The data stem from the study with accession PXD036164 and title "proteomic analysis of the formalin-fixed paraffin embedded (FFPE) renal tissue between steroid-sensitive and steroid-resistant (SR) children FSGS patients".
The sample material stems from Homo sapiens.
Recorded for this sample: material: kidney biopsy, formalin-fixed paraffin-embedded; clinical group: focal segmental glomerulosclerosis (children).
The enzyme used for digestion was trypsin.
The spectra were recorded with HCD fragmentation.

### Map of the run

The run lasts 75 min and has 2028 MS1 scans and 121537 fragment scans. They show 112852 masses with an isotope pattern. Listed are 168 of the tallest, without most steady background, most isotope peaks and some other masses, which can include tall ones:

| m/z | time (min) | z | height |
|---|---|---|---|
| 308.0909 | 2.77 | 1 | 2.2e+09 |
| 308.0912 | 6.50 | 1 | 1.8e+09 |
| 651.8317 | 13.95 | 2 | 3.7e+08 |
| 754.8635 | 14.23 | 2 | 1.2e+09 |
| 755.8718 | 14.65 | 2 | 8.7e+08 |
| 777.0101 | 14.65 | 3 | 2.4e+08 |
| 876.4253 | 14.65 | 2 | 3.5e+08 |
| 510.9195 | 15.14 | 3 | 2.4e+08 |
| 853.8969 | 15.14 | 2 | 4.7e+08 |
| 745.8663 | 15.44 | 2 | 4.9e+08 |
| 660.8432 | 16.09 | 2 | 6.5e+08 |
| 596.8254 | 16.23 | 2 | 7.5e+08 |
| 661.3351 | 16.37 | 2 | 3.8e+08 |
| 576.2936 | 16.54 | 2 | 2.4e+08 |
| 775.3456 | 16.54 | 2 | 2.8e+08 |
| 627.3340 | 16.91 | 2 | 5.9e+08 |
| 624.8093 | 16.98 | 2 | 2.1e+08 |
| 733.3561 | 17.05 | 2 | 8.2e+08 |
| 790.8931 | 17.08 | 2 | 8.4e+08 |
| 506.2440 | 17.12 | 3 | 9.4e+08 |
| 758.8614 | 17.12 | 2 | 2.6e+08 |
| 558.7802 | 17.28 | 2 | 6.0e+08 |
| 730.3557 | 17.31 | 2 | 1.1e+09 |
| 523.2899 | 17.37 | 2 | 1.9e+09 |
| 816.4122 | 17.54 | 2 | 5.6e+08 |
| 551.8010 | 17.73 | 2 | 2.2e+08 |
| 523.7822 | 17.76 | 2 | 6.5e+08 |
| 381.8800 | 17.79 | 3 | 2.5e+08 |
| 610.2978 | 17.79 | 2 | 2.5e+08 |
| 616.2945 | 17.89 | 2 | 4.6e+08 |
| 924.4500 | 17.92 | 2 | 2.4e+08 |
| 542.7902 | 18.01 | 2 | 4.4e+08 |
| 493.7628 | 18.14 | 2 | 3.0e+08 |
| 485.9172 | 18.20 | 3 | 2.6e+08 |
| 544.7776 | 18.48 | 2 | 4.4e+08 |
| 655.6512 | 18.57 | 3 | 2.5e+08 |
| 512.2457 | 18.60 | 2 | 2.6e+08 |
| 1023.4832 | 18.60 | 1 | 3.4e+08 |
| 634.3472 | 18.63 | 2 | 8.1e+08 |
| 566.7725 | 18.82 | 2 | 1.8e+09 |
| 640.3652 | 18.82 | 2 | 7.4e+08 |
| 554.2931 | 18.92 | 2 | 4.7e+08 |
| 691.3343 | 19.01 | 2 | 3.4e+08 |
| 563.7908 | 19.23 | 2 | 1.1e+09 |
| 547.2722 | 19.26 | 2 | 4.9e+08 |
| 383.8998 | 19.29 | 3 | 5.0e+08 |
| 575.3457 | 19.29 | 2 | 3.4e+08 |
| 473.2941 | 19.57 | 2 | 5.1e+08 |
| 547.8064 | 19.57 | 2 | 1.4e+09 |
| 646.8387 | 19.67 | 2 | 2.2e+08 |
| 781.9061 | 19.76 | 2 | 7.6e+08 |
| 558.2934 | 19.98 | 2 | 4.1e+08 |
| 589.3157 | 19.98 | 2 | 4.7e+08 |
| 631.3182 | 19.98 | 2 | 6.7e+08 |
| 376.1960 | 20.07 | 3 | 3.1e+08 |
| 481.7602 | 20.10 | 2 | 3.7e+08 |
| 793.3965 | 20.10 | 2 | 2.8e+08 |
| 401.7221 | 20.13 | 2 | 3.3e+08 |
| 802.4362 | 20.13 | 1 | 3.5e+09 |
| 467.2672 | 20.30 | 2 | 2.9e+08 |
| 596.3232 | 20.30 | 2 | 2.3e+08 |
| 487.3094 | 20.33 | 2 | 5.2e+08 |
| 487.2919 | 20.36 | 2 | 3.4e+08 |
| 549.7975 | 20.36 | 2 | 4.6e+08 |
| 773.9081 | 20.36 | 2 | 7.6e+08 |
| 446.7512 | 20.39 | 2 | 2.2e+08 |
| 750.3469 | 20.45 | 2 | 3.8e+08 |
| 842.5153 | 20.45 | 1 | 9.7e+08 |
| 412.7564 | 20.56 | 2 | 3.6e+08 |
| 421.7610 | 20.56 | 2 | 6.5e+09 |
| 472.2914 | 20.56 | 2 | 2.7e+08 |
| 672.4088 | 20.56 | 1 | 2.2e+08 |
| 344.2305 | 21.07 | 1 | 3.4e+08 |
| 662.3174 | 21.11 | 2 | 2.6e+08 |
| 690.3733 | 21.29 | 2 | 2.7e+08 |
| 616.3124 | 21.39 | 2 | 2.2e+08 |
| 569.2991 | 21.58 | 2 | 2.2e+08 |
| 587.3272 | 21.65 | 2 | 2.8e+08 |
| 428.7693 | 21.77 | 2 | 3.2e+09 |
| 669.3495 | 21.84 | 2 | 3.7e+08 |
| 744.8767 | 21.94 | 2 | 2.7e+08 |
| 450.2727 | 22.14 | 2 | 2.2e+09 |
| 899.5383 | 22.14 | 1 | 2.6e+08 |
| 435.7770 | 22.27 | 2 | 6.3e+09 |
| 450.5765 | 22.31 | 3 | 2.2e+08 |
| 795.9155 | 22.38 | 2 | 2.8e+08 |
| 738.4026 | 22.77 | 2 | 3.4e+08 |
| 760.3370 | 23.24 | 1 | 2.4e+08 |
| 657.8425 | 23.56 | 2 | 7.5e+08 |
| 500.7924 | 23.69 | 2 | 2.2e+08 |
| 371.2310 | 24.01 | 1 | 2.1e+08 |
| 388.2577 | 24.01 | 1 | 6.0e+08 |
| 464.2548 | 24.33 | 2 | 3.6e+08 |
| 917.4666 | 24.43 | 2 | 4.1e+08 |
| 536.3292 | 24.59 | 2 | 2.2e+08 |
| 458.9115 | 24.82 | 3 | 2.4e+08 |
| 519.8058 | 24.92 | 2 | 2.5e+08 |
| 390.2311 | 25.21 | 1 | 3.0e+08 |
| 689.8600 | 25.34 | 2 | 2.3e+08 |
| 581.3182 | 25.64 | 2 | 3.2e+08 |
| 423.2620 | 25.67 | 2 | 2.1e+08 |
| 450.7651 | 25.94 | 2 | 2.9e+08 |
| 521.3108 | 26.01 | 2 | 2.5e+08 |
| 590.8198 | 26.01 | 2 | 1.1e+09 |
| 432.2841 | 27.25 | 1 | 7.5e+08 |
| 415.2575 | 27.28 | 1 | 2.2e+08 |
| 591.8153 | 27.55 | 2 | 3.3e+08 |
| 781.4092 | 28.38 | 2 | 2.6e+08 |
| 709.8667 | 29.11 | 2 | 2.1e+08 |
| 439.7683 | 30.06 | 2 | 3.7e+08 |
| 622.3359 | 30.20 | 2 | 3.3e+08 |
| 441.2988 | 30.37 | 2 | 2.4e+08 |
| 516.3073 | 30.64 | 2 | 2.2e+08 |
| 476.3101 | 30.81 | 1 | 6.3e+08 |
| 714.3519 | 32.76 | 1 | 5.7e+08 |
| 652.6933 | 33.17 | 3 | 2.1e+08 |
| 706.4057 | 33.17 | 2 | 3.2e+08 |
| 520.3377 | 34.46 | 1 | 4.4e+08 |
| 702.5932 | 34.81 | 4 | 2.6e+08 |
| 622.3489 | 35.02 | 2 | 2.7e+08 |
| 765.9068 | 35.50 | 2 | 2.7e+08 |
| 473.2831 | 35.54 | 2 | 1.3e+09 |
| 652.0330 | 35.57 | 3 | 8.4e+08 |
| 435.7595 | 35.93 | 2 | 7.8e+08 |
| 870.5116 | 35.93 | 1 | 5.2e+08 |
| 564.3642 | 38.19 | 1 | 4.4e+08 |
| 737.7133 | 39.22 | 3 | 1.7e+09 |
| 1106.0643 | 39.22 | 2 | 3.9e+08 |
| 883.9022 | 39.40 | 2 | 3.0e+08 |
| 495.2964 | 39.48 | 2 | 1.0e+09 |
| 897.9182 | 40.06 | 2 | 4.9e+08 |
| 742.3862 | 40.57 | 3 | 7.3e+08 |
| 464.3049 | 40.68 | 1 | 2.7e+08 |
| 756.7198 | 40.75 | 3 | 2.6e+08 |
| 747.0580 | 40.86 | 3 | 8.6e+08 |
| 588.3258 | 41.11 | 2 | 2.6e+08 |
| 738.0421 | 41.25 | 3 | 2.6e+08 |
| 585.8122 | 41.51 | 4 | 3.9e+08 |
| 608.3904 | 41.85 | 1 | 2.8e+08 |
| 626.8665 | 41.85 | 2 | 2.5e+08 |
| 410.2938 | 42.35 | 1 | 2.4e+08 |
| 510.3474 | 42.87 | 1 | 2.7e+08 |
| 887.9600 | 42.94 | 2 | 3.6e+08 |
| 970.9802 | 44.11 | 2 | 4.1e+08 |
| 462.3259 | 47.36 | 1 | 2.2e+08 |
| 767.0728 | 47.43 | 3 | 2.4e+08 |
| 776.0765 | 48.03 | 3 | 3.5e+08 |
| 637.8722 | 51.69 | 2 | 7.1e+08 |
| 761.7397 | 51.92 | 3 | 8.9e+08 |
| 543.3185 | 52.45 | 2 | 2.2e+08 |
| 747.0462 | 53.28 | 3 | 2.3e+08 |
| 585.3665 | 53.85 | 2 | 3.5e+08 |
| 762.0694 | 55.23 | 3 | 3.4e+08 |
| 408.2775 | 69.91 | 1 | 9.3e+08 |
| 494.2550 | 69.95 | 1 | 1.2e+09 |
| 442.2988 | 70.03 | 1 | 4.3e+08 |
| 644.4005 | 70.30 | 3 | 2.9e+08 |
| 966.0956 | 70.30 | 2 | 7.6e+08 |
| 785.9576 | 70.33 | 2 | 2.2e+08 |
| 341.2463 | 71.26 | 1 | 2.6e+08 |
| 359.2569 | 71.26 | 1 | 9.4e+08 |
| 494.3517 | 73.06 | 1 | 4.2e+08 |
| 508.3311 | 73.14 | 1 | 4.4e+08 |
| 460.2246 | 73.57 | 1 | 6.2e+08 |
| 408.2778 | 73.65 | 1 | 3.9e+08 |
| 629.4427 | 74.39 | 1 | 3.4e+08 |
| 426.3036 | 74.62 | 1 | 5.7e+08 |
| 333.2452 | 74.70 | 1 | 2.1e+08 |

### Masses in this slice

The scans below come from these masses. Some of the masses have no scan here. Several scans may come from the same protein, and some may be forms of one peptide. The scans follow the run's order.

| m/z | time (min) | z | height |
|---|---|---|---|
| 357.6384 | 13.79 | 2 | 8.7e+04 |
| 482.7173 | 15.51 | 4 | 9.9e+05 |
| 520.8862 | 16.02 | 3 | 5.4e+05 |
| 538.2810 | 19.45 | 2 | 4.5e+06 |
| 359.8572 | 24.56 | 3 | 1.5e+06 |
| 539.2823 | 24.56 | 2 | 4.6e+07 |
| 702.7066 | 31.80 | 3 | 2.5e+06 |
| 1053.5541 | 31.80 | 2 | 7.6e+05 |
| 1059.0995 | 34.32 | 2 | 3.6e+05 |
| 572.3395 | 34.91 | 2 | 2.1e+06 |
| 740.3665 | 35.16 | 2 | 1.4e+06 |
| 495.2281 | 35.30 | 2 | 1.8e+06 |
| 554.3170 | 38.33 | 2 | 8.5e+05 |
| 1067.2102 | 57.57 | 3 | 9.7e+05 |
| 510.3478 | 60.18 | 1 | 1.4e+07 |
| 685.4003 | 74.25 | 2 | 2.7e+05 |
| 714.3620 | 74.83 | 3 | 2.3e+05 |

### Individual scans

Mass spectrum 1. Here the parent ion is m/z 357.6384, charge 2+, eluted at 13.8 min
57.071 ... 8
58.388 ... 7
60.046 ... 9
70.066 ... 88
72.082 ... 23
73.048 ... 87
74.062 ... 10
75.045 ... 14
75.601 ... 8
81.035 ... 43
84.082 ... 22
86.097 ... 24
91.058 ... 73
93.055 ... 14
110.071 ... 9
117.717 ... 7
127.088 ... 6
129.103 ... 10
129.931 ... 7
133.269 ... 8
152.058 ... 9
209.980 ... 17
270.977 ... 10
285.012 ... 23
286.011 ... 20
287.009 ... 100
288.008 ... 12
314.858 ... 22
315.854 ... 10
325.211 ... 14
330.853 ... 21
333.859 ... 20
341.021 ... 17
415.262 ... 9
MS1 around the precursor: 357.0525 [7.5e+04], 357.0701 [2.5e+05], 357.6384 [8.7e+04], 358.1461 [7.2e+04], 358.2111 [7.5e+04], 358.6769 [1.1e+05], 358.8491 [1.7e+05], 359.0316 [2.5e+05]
Peaks accounted for: nothing assigned
Call: none found

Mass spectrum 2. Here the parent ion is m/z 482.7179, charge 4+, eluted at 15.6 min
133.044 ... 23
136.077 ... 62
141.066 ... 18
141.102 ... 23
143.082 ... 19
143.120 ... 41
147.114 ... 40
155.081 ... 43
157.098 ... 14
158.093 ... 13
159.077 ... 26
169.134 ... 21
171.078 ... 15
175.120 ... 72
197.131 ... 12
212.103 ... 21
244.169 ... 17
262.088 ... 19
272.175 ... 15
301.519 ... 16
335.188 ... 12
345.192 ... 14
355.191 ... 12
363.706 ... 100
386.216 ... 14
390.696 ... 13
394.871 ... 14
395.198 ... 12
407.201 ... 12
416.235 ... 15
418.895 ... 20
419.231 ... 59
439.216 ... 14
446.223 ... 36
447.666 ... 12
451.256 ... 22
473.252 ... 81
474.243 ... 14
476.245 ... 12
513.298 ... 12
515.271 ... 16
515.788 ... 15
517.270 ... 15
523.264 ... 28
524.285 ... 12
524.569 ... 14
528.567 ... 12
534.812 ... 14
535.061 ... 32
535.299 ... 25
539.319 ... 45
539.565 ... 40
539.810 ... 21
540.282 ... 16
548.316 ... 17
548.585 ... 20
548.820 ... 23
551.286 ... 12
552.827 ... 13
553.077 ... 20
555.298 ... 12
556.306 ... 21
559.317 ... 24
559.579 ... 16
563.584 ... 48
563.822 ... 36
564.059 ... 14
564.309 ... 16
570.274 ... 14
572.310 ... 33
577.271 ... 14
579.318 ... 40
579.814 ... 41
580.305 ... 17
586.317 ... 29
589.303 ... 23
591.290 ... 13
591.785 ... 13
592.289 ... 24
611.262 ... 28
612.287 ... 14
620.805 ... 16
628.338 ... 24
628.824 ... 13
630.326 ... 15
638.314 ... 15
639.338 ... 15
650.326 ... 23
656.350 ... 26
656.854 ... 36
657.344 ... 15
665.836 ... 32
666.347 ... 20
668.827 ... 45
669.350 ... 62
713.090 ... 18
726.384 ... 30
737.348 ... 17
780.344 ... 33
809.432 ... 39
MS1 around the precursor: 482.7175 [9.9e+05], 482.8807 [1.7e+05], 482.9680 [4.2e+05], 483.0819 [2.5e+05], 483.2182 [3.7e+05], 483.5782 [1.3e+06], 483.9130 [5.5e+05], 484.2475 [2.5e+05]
Peaks accounted for:
m/z 175.120: y1 +R
m/z 386.216: y4 +PGG
m/z 363.706: y7²⁺ +PSR
m/z 523.264: y10²⁺ +FGD
m/z 591.785: y11²⁺ +H
m/z 394.871: y11³⁺
m/z 668.827: y13²⁺ +PG
m/z 446.223: y13³⁺
m/z 158.093: y1-NH3
m/z 355.191: y7-NH3²⁺
m/z 133.044: a1
m/z 262.088: a2
Call: C(+57.02)EAC(+57.02)APGHFGDPSRPGGR
Assignment confidence: probable, 90%
Also possible: none close
Source protein: Laminin subunit beta-2 (LAMB2, P55268)

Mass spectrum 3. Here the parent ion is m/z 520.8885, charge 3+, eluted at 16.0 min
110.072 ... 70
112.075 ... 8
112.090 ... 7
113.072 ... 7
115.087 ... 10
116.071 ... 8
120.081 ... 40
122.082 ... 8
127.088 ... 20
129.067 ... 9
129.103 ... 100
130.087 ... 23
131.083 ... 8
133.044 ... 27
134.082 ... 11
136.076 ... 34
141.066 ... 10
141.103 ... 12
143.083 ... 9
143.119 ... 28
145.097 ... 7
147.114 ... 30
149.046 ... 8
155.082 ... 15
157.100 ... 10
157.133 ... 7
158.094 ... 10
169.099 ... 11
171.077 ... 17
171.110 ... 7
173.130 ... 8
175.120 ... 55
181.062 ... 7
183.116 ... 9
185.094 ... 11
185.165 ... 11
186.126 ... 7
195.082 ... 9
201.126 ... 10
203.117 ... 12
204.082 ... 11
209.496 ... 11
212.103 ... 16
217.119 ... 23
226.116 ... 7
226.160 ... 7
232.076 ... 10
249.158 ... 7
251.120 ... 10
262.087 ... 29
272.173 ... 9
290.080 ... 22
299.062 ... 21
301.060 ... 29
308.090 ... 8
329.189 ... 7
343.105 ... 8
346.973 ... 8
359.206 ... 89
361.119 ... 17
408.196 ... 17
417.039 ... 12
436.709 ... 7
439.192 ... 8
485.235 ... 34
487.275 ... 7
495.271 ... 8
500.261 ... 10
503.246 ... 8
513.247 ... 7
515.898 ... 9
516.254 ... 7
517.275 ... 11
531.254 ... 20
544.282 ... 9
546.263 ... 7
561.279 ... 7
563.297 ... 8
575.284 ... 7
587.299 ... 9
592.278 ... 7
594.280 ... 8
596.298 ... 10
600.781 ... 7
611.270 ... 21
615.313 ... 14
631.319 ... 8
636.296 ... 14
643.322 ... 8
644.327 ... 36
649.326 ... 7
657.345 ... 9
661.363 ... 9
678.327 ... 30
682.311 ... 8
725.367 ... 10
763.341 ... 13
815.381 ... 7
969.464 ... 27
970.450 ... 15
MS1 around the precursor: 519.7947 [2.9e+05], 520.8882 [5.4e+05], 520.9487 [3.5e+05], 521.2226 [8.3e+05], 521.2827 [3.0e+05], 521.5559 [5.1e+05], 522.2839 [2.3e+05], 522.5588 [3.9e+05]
Compared with scan 2, the neutral mass is about 367.20 Da lighter. Recurring here: scan 2's y1. Moved by the same mass, divided by the ion's charge: that scan's y11²⁺ to 408.196 (y7²⁺ here), y13²⁺ to 485.235 (y9²⁺ here).
Peaks accounted for:
m/z 175.120: y1 +R
m/z 359.206: y3 +PS
m/z 531.254: y5 +GD
m/z 678.327: y6 +F
m/z 815.381: y7 +H
m/z 408.196: y7²⁺
m/z 436.709: y8²⁺ +G
m/z 969.464: y9 +P
m/z 485.235: y9²⁺
m/z 636.296: y12²⁺ +AC(+57.02)A
m/z 290.080: b2 +C(+57.02)E
m/z 361.119: b3 +A
m/z 158.094: y1-NH3
m/z 513.247: y5-H2O
m/z 343.105: b3-H2O
m/z 133.044: a1
m/z 262.087: a2
m/z 110.072: imm(H)
m/z 120.081: imm(F)
Call: C(+57.02)EAC(+57.02)APGHFGDPSR
Assignment confidence: confident, 99%
Also possible: none close
Source protein: Laminin subunit beta-2 (LAMB2, P55268)

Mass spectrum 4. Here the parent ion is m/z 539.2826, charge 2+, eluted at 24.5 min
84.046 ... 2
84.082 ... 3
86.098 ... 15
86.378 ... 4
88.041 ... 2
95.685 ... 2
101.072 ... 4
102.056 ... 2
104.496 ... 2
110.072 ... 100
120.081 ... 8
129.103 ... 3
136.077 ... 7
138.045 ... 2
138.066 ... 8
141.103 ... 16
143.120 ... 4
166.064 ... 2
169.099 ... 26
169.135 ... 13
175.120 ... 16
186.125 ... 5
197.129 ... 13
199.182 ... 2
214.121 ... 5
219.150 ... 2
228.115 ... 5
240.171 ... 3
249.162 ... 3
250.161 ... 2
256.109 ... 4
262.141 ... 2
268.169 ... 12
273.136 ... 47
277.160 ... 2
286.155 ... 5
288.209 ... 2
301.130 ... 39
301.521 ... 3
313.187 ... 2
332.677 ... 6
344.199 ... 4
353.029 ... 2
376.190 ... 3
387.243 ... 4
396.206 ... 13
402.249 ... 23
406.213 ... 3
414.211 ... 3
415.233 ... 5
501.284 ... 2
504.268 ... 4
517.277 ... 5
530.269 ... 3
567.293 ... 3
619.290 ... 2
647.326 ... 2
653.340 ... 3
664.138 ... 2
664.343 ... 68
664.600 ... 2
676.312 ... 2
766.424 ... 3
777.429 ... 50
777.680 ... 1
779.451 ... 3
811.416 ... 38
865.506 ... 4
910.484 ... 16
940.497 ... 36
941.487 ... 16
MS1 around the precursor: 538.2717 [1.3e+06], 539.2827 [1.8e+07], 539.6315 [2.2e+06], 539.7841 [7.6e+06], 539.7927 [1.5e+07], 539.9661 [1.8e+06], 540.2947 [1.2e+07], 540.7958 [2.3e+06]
Peaks accounted for:
m/z 175.120: y1 +R
m/z 402.249: y3 +VQ
m/z 517.277: y4 +D
m/z 664.343: y5 +F
m/z 332.677: y5²⁺
m/z 777.429: y6 +L
m/z 940.497: y7 +Y
m/z 301.130: b2 +HY
m/z 414.211: b3 +L
m/z 676.312: b5 +FD
m/z 286.155: y2-NH3
m/z 647.326: y5-NH3
m/z 396.206: b3-H2O
m/z 273.136: a2
m/z 530.269: p-H2O²⁺
m/z 376.190: int(LFD)
m/z 84.046: imm(Q-NH3)
m/z 86.098: imm(L/I)
m/z 101.072: imm(Q)
m/z 110.072: imm(H)
m/z 120.081: imm(F)
m/z 136.077: imm(Y)
Call: HYLFDVQR
Assignment confidence: confident, 99%
Also possible: none close
Source protein: ATP synthase peripheral stalk subunit b, mitochondrial (ATP5PB, P24539)

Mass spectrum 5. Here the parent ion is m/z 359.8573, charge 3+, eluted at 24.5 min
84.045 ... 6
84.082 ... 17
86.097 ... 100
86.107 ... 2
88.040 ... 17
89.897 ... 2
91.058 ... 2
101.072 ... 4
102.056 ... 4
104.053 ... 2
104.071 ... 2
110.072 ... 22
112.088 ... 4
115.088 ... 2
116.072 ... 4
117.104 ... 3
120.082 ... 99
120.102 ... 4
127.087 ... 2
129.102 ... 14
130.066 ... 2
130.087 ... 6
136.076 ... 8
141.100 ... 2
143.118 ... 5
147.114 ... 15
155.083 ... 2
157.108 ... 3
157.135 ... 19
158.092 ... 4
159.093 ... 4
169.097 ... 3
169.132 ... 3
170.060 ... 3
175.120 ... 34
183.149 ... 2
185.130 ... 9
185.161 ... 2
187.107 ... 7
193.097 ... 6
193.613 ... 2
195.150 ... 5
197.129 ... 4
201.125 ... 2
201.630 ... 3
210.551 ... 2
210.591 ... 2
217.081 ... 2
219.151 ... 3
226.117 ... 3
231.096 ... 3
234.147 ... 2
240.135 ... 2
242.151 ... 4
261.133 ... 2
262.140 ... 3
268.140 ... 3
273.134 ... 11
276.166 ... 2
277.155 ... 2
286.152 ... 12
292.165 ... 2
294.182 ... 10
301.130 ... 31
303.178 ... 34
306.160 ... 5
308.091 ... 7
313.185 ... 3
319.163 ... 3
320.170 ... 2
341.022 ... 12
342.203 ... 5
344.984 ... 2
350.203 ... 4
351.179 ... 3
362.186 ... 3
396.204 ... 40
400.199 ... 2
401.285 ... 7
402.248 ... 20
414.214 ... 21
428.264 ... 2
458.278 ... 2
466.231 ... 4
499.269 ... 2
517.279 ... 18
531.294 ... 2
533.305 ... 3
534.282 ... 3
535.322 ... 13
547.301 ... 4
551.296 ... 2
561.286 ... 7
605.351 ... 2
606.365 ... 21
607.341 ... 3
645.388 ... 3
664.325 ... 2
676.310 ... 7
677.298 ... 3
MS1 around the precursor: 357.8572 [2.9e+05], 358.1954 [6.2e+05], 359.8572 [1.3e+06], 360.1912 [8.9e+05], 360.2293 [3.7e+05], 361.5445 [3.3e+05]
The same neutral mass as scan 4, at another charge and at about the same time. The peaks in common include that scan's b2, b3, b5, y1, y3 and y4.
Peaks accounted for:
m/z 175.120: y1 +R
m/z 303.178: y2 +Q
m/z 402.248: y3 +V
m/z 201.630: y3²⁺
m/z 517.279: y4 +D
m/z 301.130: b2 +HY
m/z 414.214: b3 +L
m/z 561.286: b4 +F
m/z 676.310: b5 +D
m/z 157.108: y1-H2O
m/z 158.092: y1-NH3
m/z 286.152: y2-NH3
m/z 499.269: y4-H2O
m/z 396.204: b3-H2O
m/z 273.134: a2
m/z 277.155: int(YL)
m/z 84.045: imm(Q-NH3)
m/z 86.097: imm(L/I)
m/z 88.040: imm(D)
m/z 101.072: imm(Q)
m/z 110.072: imm(H)
m/z 112.088: imm(R-NH3)
m/z 120.082: imm(F)
m/z 136.076: imm(Y)
Call: HYLFDVQR
Assignment confidence: confident, 99%
Also possible: none close
Source protein: ATP synthase peripheral stalk subunit b, mitochondrial (ATP5PB, P24539)

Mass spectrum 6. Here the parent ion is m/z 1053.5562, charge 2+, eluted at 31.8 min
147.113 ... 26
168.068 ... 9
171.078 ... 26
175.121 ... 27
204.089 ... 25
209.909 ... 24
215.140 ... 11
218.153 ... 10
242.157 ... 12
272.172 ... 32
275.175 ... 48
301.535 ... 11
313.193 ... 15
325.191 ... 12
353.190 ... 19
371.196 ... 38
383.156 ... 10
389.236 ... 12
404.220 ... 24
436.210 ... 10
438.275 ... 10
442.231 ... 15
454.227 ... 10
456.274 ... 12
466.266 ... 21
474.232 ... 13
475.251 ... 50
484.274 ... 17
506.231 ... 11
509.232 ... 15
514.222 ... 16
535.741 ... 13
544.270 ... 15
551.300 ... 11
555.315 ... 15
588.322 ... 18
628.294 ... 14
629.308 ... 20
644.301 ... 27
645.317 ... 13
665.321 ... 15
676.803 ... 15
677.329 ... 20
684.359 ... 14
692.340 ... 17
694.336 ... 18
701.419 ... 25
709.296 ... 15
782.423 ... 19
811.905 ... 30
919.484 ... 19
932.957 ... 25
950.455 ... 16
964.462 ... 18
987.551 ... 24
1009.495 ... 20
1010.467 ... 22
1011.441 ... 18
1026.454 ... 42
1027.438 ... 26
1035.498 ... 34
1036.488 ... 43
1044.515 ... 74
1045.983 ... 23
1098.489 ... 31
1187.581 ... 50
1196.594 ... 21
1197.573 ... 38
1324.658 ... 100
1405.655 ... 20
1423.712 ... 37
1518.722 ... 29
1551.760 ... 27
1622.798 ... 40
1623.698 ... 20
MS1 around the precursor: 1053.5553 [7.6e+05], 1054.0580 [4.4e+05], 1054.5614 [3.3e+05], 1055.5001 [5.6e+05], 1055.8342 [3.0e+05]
Peaks accounted for:
m/z 147.113: y1 +K
m/z 218.153: y2 +A
m/z 275.175: y3 +G
m/z 404.220: y4 +E
m/z 475.251: y5 +A
m/z 701.419: y7 +LI
m/z 1187.581: y12
m/z 1324.658: y13 +H
m/z 1423.712: y14 +V
m/z 1551.760: y15 +Q
m/z 1622.798: y16 +A
m/z 811.905: y16²⁺
m/z 371.196: b4
m/z 484.274: b5 +I
m/z 555.315: b6 +A
m/z 919.484: b9 +QVH
m/z 1405.655: b14
m/z 466.266: b5-H2O
m/z 694.336: b14-H2O²⁺
m/z 215.140: a2
Call: EIGAIAQVHAENGDLIAEGAK
Assignment confidence: confident, 99%
Also possible: none close
Source protein: Dihydropyrimidinase (DPYS, Q14117)

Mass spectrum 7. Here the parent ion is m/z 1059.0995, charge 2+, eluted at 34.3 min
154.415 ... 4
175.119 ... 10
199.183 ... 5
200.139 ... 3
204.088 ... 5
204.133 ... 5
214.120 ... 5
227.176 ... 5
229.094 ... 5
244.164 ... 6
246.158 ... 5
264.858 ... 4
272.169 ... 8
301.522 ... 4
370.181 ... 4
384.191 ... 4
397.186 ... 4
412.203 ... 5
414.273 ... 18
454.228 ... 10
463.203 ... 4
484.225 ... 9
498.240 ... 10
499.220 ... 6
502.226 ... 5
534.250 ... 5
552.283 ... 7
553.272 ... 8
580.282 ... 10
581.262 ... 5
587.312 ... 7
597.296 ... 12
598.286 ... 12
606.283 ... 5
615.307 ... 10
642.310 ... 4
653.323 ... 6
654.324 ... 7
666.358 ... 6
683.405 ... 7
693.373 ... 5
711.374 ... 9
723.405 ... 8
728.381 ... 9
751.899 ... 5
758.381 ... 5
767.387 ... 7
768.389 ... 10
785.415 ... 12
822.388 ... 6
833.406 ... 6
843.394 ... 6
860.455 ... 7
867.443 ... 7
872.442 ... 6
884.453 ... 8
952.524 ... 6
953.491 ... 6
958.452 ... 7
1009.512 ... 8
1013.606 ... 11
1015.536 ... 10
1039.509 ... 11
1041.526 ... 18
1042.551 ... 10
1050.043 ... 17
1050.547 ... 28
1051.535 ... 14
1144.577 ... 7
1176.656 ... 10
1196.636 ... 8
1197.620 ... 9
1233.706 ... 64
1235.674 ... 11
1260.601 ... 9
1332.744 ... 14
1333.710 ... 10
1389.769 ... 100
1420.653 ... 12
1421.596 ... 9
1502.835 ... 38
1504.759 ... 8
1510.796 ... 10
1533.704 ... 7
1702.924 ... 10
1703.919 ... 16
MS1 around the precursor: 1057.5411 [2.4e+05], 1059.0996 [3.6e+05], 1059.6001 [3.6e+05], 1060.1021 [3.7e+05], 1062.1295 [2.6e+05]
Peaks accounted for: nothing assigned
Call: unidentified

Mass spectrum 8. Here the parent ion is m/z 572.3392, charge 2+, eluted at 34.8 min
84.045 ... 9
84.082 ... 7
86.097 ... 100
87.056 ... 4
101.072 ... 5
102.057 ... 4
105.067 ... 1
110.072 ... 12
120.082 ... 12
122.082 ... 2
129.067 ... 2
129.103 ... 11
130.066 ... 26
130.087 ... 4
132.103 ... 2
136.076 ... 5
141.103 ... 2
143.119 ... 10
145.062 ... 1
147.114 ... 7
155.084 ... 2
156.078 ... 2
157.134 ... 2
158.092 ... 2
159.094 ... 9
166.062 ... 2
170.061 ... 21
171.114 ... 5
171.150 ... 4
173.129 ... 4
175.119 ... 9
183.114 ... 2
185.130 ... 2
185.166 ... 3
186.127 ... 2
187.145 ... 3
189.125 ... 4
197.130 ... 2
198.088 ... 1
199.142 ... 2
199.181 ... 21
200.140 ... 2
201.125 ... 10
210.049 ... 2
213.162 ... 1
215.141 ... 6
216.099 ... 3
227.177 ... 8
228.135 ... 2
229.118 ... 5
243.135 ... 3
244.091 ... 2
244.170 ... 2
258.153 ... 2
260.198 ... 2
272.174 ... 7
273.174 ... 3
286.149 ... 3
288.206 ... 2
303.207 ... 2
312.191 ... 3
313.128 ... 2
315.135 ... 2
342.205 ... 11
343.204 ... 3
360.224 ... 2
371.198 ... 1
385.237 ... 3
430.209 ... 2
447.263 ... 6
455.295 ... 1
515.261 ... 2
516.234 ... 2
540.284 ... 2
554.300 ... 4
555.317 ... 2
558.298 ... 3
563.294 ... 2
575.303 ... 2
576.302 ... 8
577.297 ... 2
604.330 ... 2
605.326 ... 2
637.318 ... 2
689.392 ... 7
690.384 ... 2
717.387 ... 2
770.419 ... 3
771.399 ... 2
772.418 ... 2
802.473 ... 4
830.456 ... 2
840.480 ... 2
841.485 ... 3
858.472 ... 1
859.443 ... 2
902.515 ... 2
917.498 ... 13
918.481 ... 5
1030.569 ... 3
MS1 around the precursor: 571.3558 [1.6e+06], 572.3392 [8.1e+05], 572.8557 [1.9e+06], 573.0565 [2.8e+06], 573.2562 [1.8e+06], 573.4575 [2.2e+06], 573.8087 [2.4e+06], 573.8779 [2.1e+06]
Peaks accounted for:
m/z 147.114: y1 +K
m/z 576.302: y5
m/z 689.392: y6 +L
m/z 802.473: y7 +L
m/z 917.498: y8 +D
m/z 227.177: b2 +LL
m/z 342.205: b3 +D
m/z 455.295: b4 +L
m/z 129.103: y1-H2O
m/z 130.087: y1-NH3
m/z 558.298: y5-H2O
m/z 199.181: a2
m/z 84.045: imm(E-H2O)
m/z 84.082: imm(K-NH3)
m/z 86.097: imm(L/I)
m/z 102.057: imm(E)
Call: LLDLLKGDEK
Assignment confidence: confident, 98%
Also possible: none close
Source protein: Outer dynein arm-docking complex subunit 3 (ODAD3, A5D8V7)

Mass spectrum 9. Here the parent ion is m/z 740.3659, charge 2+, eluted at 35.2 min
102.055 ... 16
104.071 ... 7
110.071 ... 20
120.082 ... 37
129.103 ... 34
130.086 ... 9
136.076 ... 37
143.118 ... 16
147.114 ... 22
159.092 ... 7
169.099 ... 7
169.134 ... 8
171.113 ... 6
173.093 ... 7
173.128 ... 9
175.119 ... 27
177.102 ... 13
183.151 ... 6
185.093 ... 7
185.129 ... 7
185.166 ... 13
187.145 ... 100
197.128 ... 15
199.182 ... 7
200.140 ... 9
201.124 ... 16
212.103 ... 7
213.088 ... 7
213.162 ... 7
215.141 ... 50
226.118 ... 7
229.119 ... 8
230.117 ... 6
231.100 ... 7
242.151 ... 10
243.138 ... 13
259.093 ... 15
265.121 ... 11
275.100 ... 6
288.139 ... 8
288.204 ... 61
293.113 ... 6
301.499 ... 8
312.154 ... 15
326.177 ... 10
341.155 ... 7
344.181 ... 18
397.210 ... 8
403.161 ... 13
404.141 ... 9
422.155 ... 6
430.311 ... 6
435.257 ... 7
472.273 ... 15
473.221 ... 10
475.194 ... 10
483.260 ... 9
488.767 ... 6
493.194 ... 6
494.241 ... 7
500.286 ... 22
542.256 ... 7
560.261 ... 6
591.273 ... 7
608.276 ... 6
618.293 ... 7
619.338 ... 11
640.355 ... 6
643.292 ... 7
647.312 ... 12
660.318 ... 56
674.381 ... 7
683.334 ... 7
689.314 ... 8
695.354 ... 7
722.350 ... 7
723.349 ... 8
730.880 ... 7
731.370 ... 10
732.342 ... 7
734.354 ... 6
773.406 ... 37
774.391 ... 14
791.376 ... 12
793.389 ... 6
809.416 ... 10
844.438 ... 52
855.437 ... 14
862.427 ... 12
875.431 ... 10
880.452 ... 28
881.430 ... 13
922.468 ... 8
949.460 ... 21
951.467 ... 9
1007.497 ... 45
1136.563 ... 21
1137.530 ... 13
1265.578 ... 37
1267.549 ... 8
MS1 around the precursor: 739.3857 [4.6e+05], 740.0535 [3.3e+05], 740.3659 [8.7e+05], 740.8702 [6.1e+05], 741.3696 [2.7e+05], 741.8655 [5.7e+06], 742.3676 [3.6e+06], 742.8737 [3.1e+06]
Peaks accounted for:
m/z 175.119: y1 +R
m/z 288.204: y2 +L
m/z 500.286: y4 +PD
m/z 660.318: y5 +C(+57.02)
m/z 773.406: y6 +I
m/z 844.438: y7 +A
m/z 1007.497: y8 +Y
m/z 1136.563: y9 +E
m/z 1265.578: y10 +E
m/z 215.141: b2 +TI
m/z 344.181: b3 +E
m/z 473.221: b4 +E
m/z 483.260: y4-NH3
m/z 643.292: y5-NH3
m/z 560.261: y9-NH3²⁺
m/z 197.128: b2-H2O
m/z 326.177: b3-H2O
m/z 689.314: b6-H2O
m/z 187.145: a2
m/z 731.370: p-H2O²⁺
m/z 185.093: int(PD-CO)
m/z 185.129: int(AI)
m/z 201.124: int(DL-CO)
m/z 213.088: int(PD)
m/z 229.119: int(DL)
m/z 231.100: int(EE-CO)
m/z 259.093: int(EE)
m/z 265.121: int(EY-CO)
m/z 293.113: int(EY)
m/z 422.155: int(EEY)
m/z 493.194: int(EEYA)
m/z 102.055: imm(E)
m/z 136.076: imm(Y)
Call: TIEEYAIC(+57.02)PDLR
Assignment confidence: confident, 99%
Also possible: none close
Source protein: Phosphoglucomutase-like protein 5 (PGM5, Q15124)

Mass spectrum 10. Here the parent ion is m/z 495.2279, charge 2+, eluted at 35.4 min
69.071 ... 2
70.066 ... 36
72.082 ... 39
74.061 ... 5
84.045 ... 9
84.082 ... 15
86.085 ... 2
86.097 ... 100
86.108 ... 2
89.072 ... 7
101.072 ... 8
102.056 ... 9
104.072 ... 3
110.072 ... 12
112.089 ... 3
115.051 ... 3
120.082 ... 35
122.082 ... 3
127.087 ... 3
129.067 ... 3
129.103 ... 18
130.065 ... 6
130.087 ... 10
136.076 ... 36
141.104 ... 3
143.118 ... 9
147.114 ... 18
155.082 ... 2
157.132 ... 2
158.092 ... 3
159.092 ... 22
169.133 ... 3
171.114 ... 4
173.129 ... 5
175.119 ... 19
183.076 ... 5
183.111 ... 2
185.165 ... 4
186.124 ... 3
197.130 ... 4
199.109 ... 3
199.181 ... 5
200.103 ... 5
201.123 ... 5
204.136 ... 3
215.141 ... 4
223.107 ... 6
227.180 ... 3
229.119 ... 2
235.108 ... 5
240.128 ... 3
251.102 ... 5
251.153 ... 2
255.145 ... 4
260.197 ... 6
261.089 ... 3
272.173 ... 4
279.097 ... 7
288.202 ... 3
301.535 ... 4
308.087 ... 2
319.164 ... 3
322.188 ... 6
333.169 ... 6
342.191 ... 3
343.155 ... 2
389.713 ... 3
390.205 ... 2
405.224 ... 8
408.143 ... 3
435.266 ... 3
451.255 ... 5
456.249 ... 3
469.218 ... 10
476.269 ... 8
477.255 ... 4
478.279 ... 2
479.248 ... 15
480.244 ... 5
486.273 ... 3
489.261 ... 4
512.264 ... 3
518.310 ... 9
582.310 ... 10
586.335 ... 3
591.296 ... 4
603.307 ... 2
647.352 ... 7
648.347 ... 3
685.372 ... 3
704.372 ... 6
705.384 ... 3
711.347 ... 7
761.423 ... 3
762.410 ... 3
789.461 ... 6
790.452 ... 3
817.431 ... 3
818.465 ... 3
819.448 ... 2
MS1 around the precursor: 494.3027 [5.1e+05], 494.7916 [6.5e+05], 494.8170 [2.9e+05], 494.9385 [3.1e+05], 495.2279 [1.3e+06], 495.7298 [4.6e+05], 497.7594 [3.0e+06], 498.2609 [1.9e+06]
Peaks accounted for:
m/z 175.119: y1 +R
m/z 322.188: y2 +F
m/z 435.266: y3 +I
m/z 582.310: y4 +M(+15.99)
m/z 711.347: y5 +E
m/z 279.097: b2 +DY
m/z 408.143: b3 +E
m/z 158.092: y1-NH3
m/z 518.310: y4-CH4SO
m/z 647.352: y5-CH4SO
m/z 261.089: b2-H2O
m/z 251.102: a2
m/z 84.045: imm(E-H2O)
m/z 86.097: imm(L/I)
m/z 102.056: imm(E)
m/z 112.089: imm(R-NH3)
m/z 120.082: imm(F)
m/z 136.076: imm(Y)
Call: DYEM(+15.99)IFR
Assignment confidence: possible, 55%
Also possible: none close
Source protein: Ras-related GTP-binding protein C (RRAGC, Q9HB90) (or a close relative), if the peptide is right

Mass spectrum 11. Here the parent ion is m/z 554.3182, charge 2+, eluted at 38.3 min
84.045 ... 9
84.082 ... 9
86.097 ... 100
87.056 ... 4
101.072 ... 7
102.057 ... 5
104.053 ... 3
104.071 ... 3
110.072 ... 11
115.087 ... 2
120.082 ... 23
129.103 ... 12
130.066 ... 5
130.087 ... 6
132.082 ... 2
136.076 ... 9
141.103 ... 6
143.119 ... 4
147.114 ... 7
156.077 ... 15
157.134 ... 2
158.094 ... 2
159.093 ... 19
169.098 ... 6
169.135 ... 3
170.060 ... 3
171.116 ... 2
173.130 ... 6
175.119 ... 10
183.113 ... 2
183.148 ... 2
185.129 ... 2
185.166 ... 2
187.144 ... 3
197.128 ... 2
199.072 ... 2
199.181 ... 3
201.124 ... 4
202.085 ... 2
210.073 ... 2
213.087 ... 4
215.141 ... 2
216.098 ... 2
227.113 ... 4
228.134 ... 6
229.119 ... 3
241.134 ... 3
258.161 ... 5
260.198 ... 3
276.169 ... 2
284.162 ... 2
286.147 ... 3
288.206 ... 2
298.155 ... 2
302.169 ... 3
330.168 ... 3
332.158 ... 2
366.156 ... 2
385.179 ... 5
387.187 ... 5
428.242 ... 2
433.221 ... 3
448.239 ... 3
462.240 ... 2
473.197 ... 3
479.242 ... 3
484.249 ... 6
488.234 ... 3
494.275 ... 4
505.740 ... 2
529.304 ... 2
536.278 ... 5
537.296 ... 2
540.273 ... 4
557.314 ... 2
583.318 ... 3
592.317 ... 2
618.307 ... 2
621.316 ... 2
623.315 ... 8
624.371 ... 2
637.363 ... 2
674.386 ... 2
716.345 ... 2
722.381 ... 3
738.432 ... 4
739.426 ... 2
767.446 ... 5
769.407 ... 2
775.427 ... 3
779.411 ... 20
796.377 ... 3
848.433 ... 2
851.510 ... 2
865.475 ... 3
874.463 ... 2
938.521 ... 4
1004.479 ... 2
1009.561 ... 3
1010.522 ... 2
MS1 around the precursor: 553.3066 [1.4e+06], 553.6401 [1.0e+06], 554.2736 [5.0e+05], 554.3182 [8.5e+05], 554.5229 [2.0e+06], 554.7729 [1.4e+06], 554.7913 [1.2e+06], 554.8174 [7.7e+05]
Peaks accounted for:
m/z 147.114: y1 +K
m/z 260.198: y2 +L
m/z 738.432: y6
m/z 851.510: y7 +L
m/z 484.249: b4
m/z 848.433: b7 +NHI
m/z 129.103: y1-H2O
m/z 130.087: y1-NH3
m/z 229.119: a2
m/z 366.156: int(NNH)
m/z 479.242: int(LNNH)
m/z 84.082: imm(K-NH3)
m/z 86.097: imm(L/I)
m/z 87.056: imm(N)
m/z 110.072: imm(H)
Call: (+27.99)-DLLNNHILK
Assignment confidence: unlikely, 30%
Also possible: none close
Source protein: Transforming growth factor-beta-induced protein ig-h3 (TGFBI, Q15582), if the peptide is right

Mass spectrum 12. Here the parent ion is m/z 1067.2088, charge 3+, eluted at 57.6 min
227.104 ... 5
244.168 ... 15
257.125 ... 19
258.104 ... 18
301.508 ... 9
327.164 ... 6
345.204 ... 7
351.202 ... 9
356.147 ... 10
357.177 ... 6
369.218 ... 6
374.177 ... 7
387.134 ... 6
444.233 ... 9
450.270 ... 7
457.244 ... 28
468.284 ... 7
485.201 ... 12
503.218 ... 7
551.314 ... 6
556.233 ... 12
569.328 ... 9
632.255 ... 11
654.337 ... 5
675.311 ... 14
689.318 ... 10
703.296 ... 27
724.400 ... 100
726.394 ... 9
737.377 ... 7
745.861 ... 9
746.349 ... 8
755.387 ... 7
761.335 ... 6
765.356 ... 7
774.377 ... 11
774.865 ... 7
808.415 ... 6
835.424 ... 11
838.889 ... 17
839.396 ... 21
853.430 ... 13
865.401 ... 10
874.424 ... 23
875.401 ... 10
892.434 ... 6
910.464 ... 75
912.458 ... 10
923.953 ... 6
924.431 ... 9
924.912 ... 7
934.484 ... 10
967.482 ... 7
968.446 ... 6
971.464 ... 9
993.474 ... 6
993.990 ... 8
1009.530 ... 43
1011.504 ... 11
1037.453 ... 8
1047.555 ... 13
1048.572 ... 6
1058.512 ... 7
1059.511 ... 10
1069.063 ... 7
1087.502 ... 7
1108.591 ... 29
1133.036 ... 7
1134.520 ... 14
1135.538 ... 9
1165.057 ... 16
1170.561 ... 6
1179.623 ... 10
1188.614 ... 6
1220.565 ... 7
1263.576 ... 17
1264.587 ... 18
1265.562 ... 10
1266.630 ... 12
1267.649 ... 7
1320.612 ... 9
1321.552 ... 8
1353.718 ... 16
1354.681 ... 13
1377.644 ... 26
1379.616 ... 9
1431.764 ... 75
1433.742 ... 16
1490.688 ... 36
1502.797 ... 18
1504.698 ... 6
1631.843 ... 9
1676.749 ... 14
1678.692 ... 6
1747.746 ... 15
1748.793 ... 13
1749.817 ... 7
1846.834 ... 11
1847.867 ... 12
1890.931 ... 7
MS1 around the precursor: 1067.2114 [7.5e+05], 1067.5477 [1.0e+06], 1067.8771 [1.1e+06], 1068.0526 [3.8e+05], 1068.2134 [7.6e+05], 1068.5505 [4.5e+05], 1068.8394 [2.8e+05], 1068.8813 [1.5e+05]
Peaks accounted for:
m/z 257.125: y2 +TH
m/z 457.244: y4 +TV
m/z 724.400: y7 +PGI
m/z 853.430: y8 +E
m/z 910.464: y9 +G
m/z 1009.530: y10 +V
m/z 1108.591: y11 +V
m/z 1179.623: y12 +A
m/z 1353.718: y14 +SS
m/z 808.415: b7
m/z 971.464: b8 +Y
m/z 1263.576: b10 +YE
m/z 1320.612: b11 +G
m/z 1377.644: b12 +G
m/z 689.318: b12²⁺
m/z 1490.688: b13 +I
m/z 745.861: b13²⁺
m/z 774.377: b14²⁺ +G
m/z 1676.749: b15 +E
m/z 838.889: b15²⁺
m/z 874.424: b16²⁺ +A
m/z 923.953: b17²⁺ +V
m/z 835.424: y8-H2O
m/z 765.356: b14-H2O²⁺
m/z 865.401: b16-H2O²⁺
m/z 1165.057: b23-H2O²⁺
m/z 227.104: int(EP)
m/z 357.177: int(EGGI)
m/z 468.284: int(PGITV)
m/z 569.328: int(PGITVT)
m/z 839.396: b15²⁺ iso1
m/z 1264.587: b10 iso1
Call: ILTVEDHYYEGGIGEAVSSAVVGEPGITVTH
Assignment confidence: confident, 99%
Also possible: none close
Source protein: Transketolase (TKT, P29401)

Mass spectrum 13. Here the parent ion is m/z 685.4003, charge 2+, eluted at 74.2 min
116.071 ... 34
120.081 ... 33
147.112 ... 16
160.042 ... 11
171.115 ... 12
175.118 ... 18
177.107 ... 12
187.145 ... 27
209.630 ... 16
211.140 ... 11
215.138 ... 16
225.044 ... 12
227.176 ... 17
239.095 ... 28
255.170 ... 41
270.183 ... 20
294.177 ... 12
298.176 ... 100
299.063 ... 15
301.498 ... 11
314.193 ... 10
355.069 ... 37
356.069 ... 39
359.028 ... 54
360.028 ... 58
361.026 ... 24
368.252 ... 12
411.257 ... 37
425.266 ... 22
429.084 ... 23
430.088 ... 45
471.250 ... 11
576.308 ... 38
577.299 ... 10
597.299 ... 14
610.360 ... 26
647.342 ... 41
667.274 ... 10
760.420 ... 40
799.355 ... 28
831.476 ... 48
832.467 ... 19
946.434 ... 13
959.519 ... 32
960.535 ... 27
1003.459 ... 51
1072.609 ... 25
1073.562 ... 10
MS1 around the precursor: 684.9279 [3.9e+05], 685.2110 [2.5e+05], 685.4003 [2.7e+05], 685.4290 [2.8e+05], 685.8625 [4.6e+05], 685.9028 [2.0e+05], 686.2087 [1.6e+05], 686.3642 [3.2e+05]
Peaks accounted for:
m/z 175.118: y1 +R
m/z 576.308: y5
m/z 647.342: y6 +A
m/z 760.420: y7 +L
m/z 831.476: y8 +A
m/z 959.519: y9 +Q
m/z 1072.609: y10 +L
m/z 298.176: b3 +(+27.99)-VAV
m/z 411.257: b4 +L
m/z 610.360: b6 +QA
m/z 171.115: a2
m/z 270.183: a3
Call: (+27.99)-VAVLQALASTVNR
Assignment confidence: probable, 85%
Also possible: none close
Source protein: Small ribosomal subunit protein mS39 (PTCD3, Q96EY7)

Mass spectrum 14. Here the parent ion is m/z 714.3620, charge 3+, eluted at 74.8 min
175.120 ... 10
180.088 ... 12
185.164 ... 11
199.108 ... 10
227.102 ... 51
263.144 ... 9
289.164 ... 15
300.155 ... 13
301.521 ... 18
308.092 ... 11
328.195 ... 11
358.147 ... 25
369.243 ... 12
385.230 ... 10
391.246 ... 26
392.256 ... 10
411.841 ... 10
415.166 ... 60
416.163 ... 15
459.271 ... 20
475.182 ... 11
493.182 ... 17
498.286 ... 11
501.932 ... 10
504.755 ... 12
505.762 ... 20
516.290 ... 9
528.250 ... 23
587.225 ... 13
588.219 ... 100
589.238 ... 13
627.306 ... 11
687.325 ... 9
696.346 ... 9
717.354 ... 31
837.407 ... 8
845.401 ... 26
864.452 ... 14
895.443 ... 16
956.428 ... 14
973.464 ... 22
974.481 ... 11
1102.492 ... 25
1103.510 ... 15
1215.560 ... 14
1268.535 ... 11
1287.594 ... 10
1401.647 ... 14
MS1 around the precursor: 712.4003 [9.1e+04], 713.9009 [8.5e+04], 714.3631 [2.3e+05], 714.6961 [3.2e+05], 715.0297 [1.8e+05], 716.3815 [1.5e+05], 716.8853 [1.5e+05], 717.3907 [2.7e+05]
Peaks accounted for:
m/z 175.120: y1 +R
m/z 289.164: y2 +N
m/z 459.271: y4 +GI
m/z 717.354: y6 +EE
m/z 845.401: y7 +Q
m/z 973.464: y8 +Q
m/z 1102.492: y9 +E
m/z 1401.647: y12 +DAL
m/z 227.102: b2 +(+27.99)-TP
m/z 358.147: b3 +M
m/z 415.166: b4 +G
m/z 528.250: b5 +I
m/z 627.306: b6 +V
m/z 956.428: y8-NH3
m/z 837.407: b8-H2O
m/z 199.108: a2
m/z 300.155: int(LDA)
Call: (+27.99)-TPMGIVLDALEQQEEGINR
Assignment confidence: probable, 90%
Also possible: none close
Source protein: PRA1 family protein 3 (ARL6IP5, O75915)

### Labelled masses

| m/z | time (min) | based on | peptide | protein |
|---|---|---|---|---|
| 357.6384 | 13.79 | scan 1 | unlabelled | - |
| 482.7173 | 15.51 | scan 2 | C(+57.02)EAC(+57.02)APGHFGDPSRPGGR | LAMB2 |
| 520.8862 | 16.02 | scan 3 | C(+57.02)EAC(+57.02)APGHFGDPSR | LAMB2 |
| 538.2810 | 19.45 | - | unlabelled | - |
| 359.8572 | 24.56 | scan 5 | HYLFDVQR | ATP5PB |
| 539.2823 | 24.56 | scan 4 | HYLFDVQR | ATP5PB |
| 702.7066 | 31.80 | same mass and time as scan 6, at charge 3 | EIGAIAQVHAENGDLIAEGAK | DPYS |
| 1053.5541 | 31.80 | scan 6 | EIGAIAQVHAENGDLIAEGAK | DPYS |
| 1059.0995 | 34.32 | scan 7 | unlabelled | - |
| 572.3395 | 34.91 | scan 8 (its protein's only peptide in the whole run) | LLDLLKGDEK | ODAD3 (rests on one peptide) |
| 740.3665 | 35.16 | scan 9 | TIEEYAIC(+57.02)PDLR | PGM5 |
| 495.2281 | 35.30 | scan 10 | DYEM(+15.99)IFR (uncertain) | RRAGC (or a close relative), if the peptide is right |
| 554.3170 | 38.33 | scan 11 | (+27.99)-DLLNNHILK (only a guess) | TGFBI, if the peptide is right |
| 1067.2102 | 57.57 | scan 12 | ILTVEDHYYEGGIGEAVSSAVVGEPGITVTH | TKT |
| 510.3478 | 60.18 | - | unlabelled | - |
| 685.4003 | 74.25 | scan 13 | (+27.99)-VAVLQALASTVNR | PTCD3 |
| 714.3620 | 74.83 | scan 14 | (+27.99)-TPMGIVLDALEQQEEGINR | ARL6IP5 |

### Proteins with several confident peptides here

- Scans 2 and 3: 2 peptides of Laminin subunit beta-2 (LAMB2, P55268). These scans cover residues 965-982 of its 1798 residues.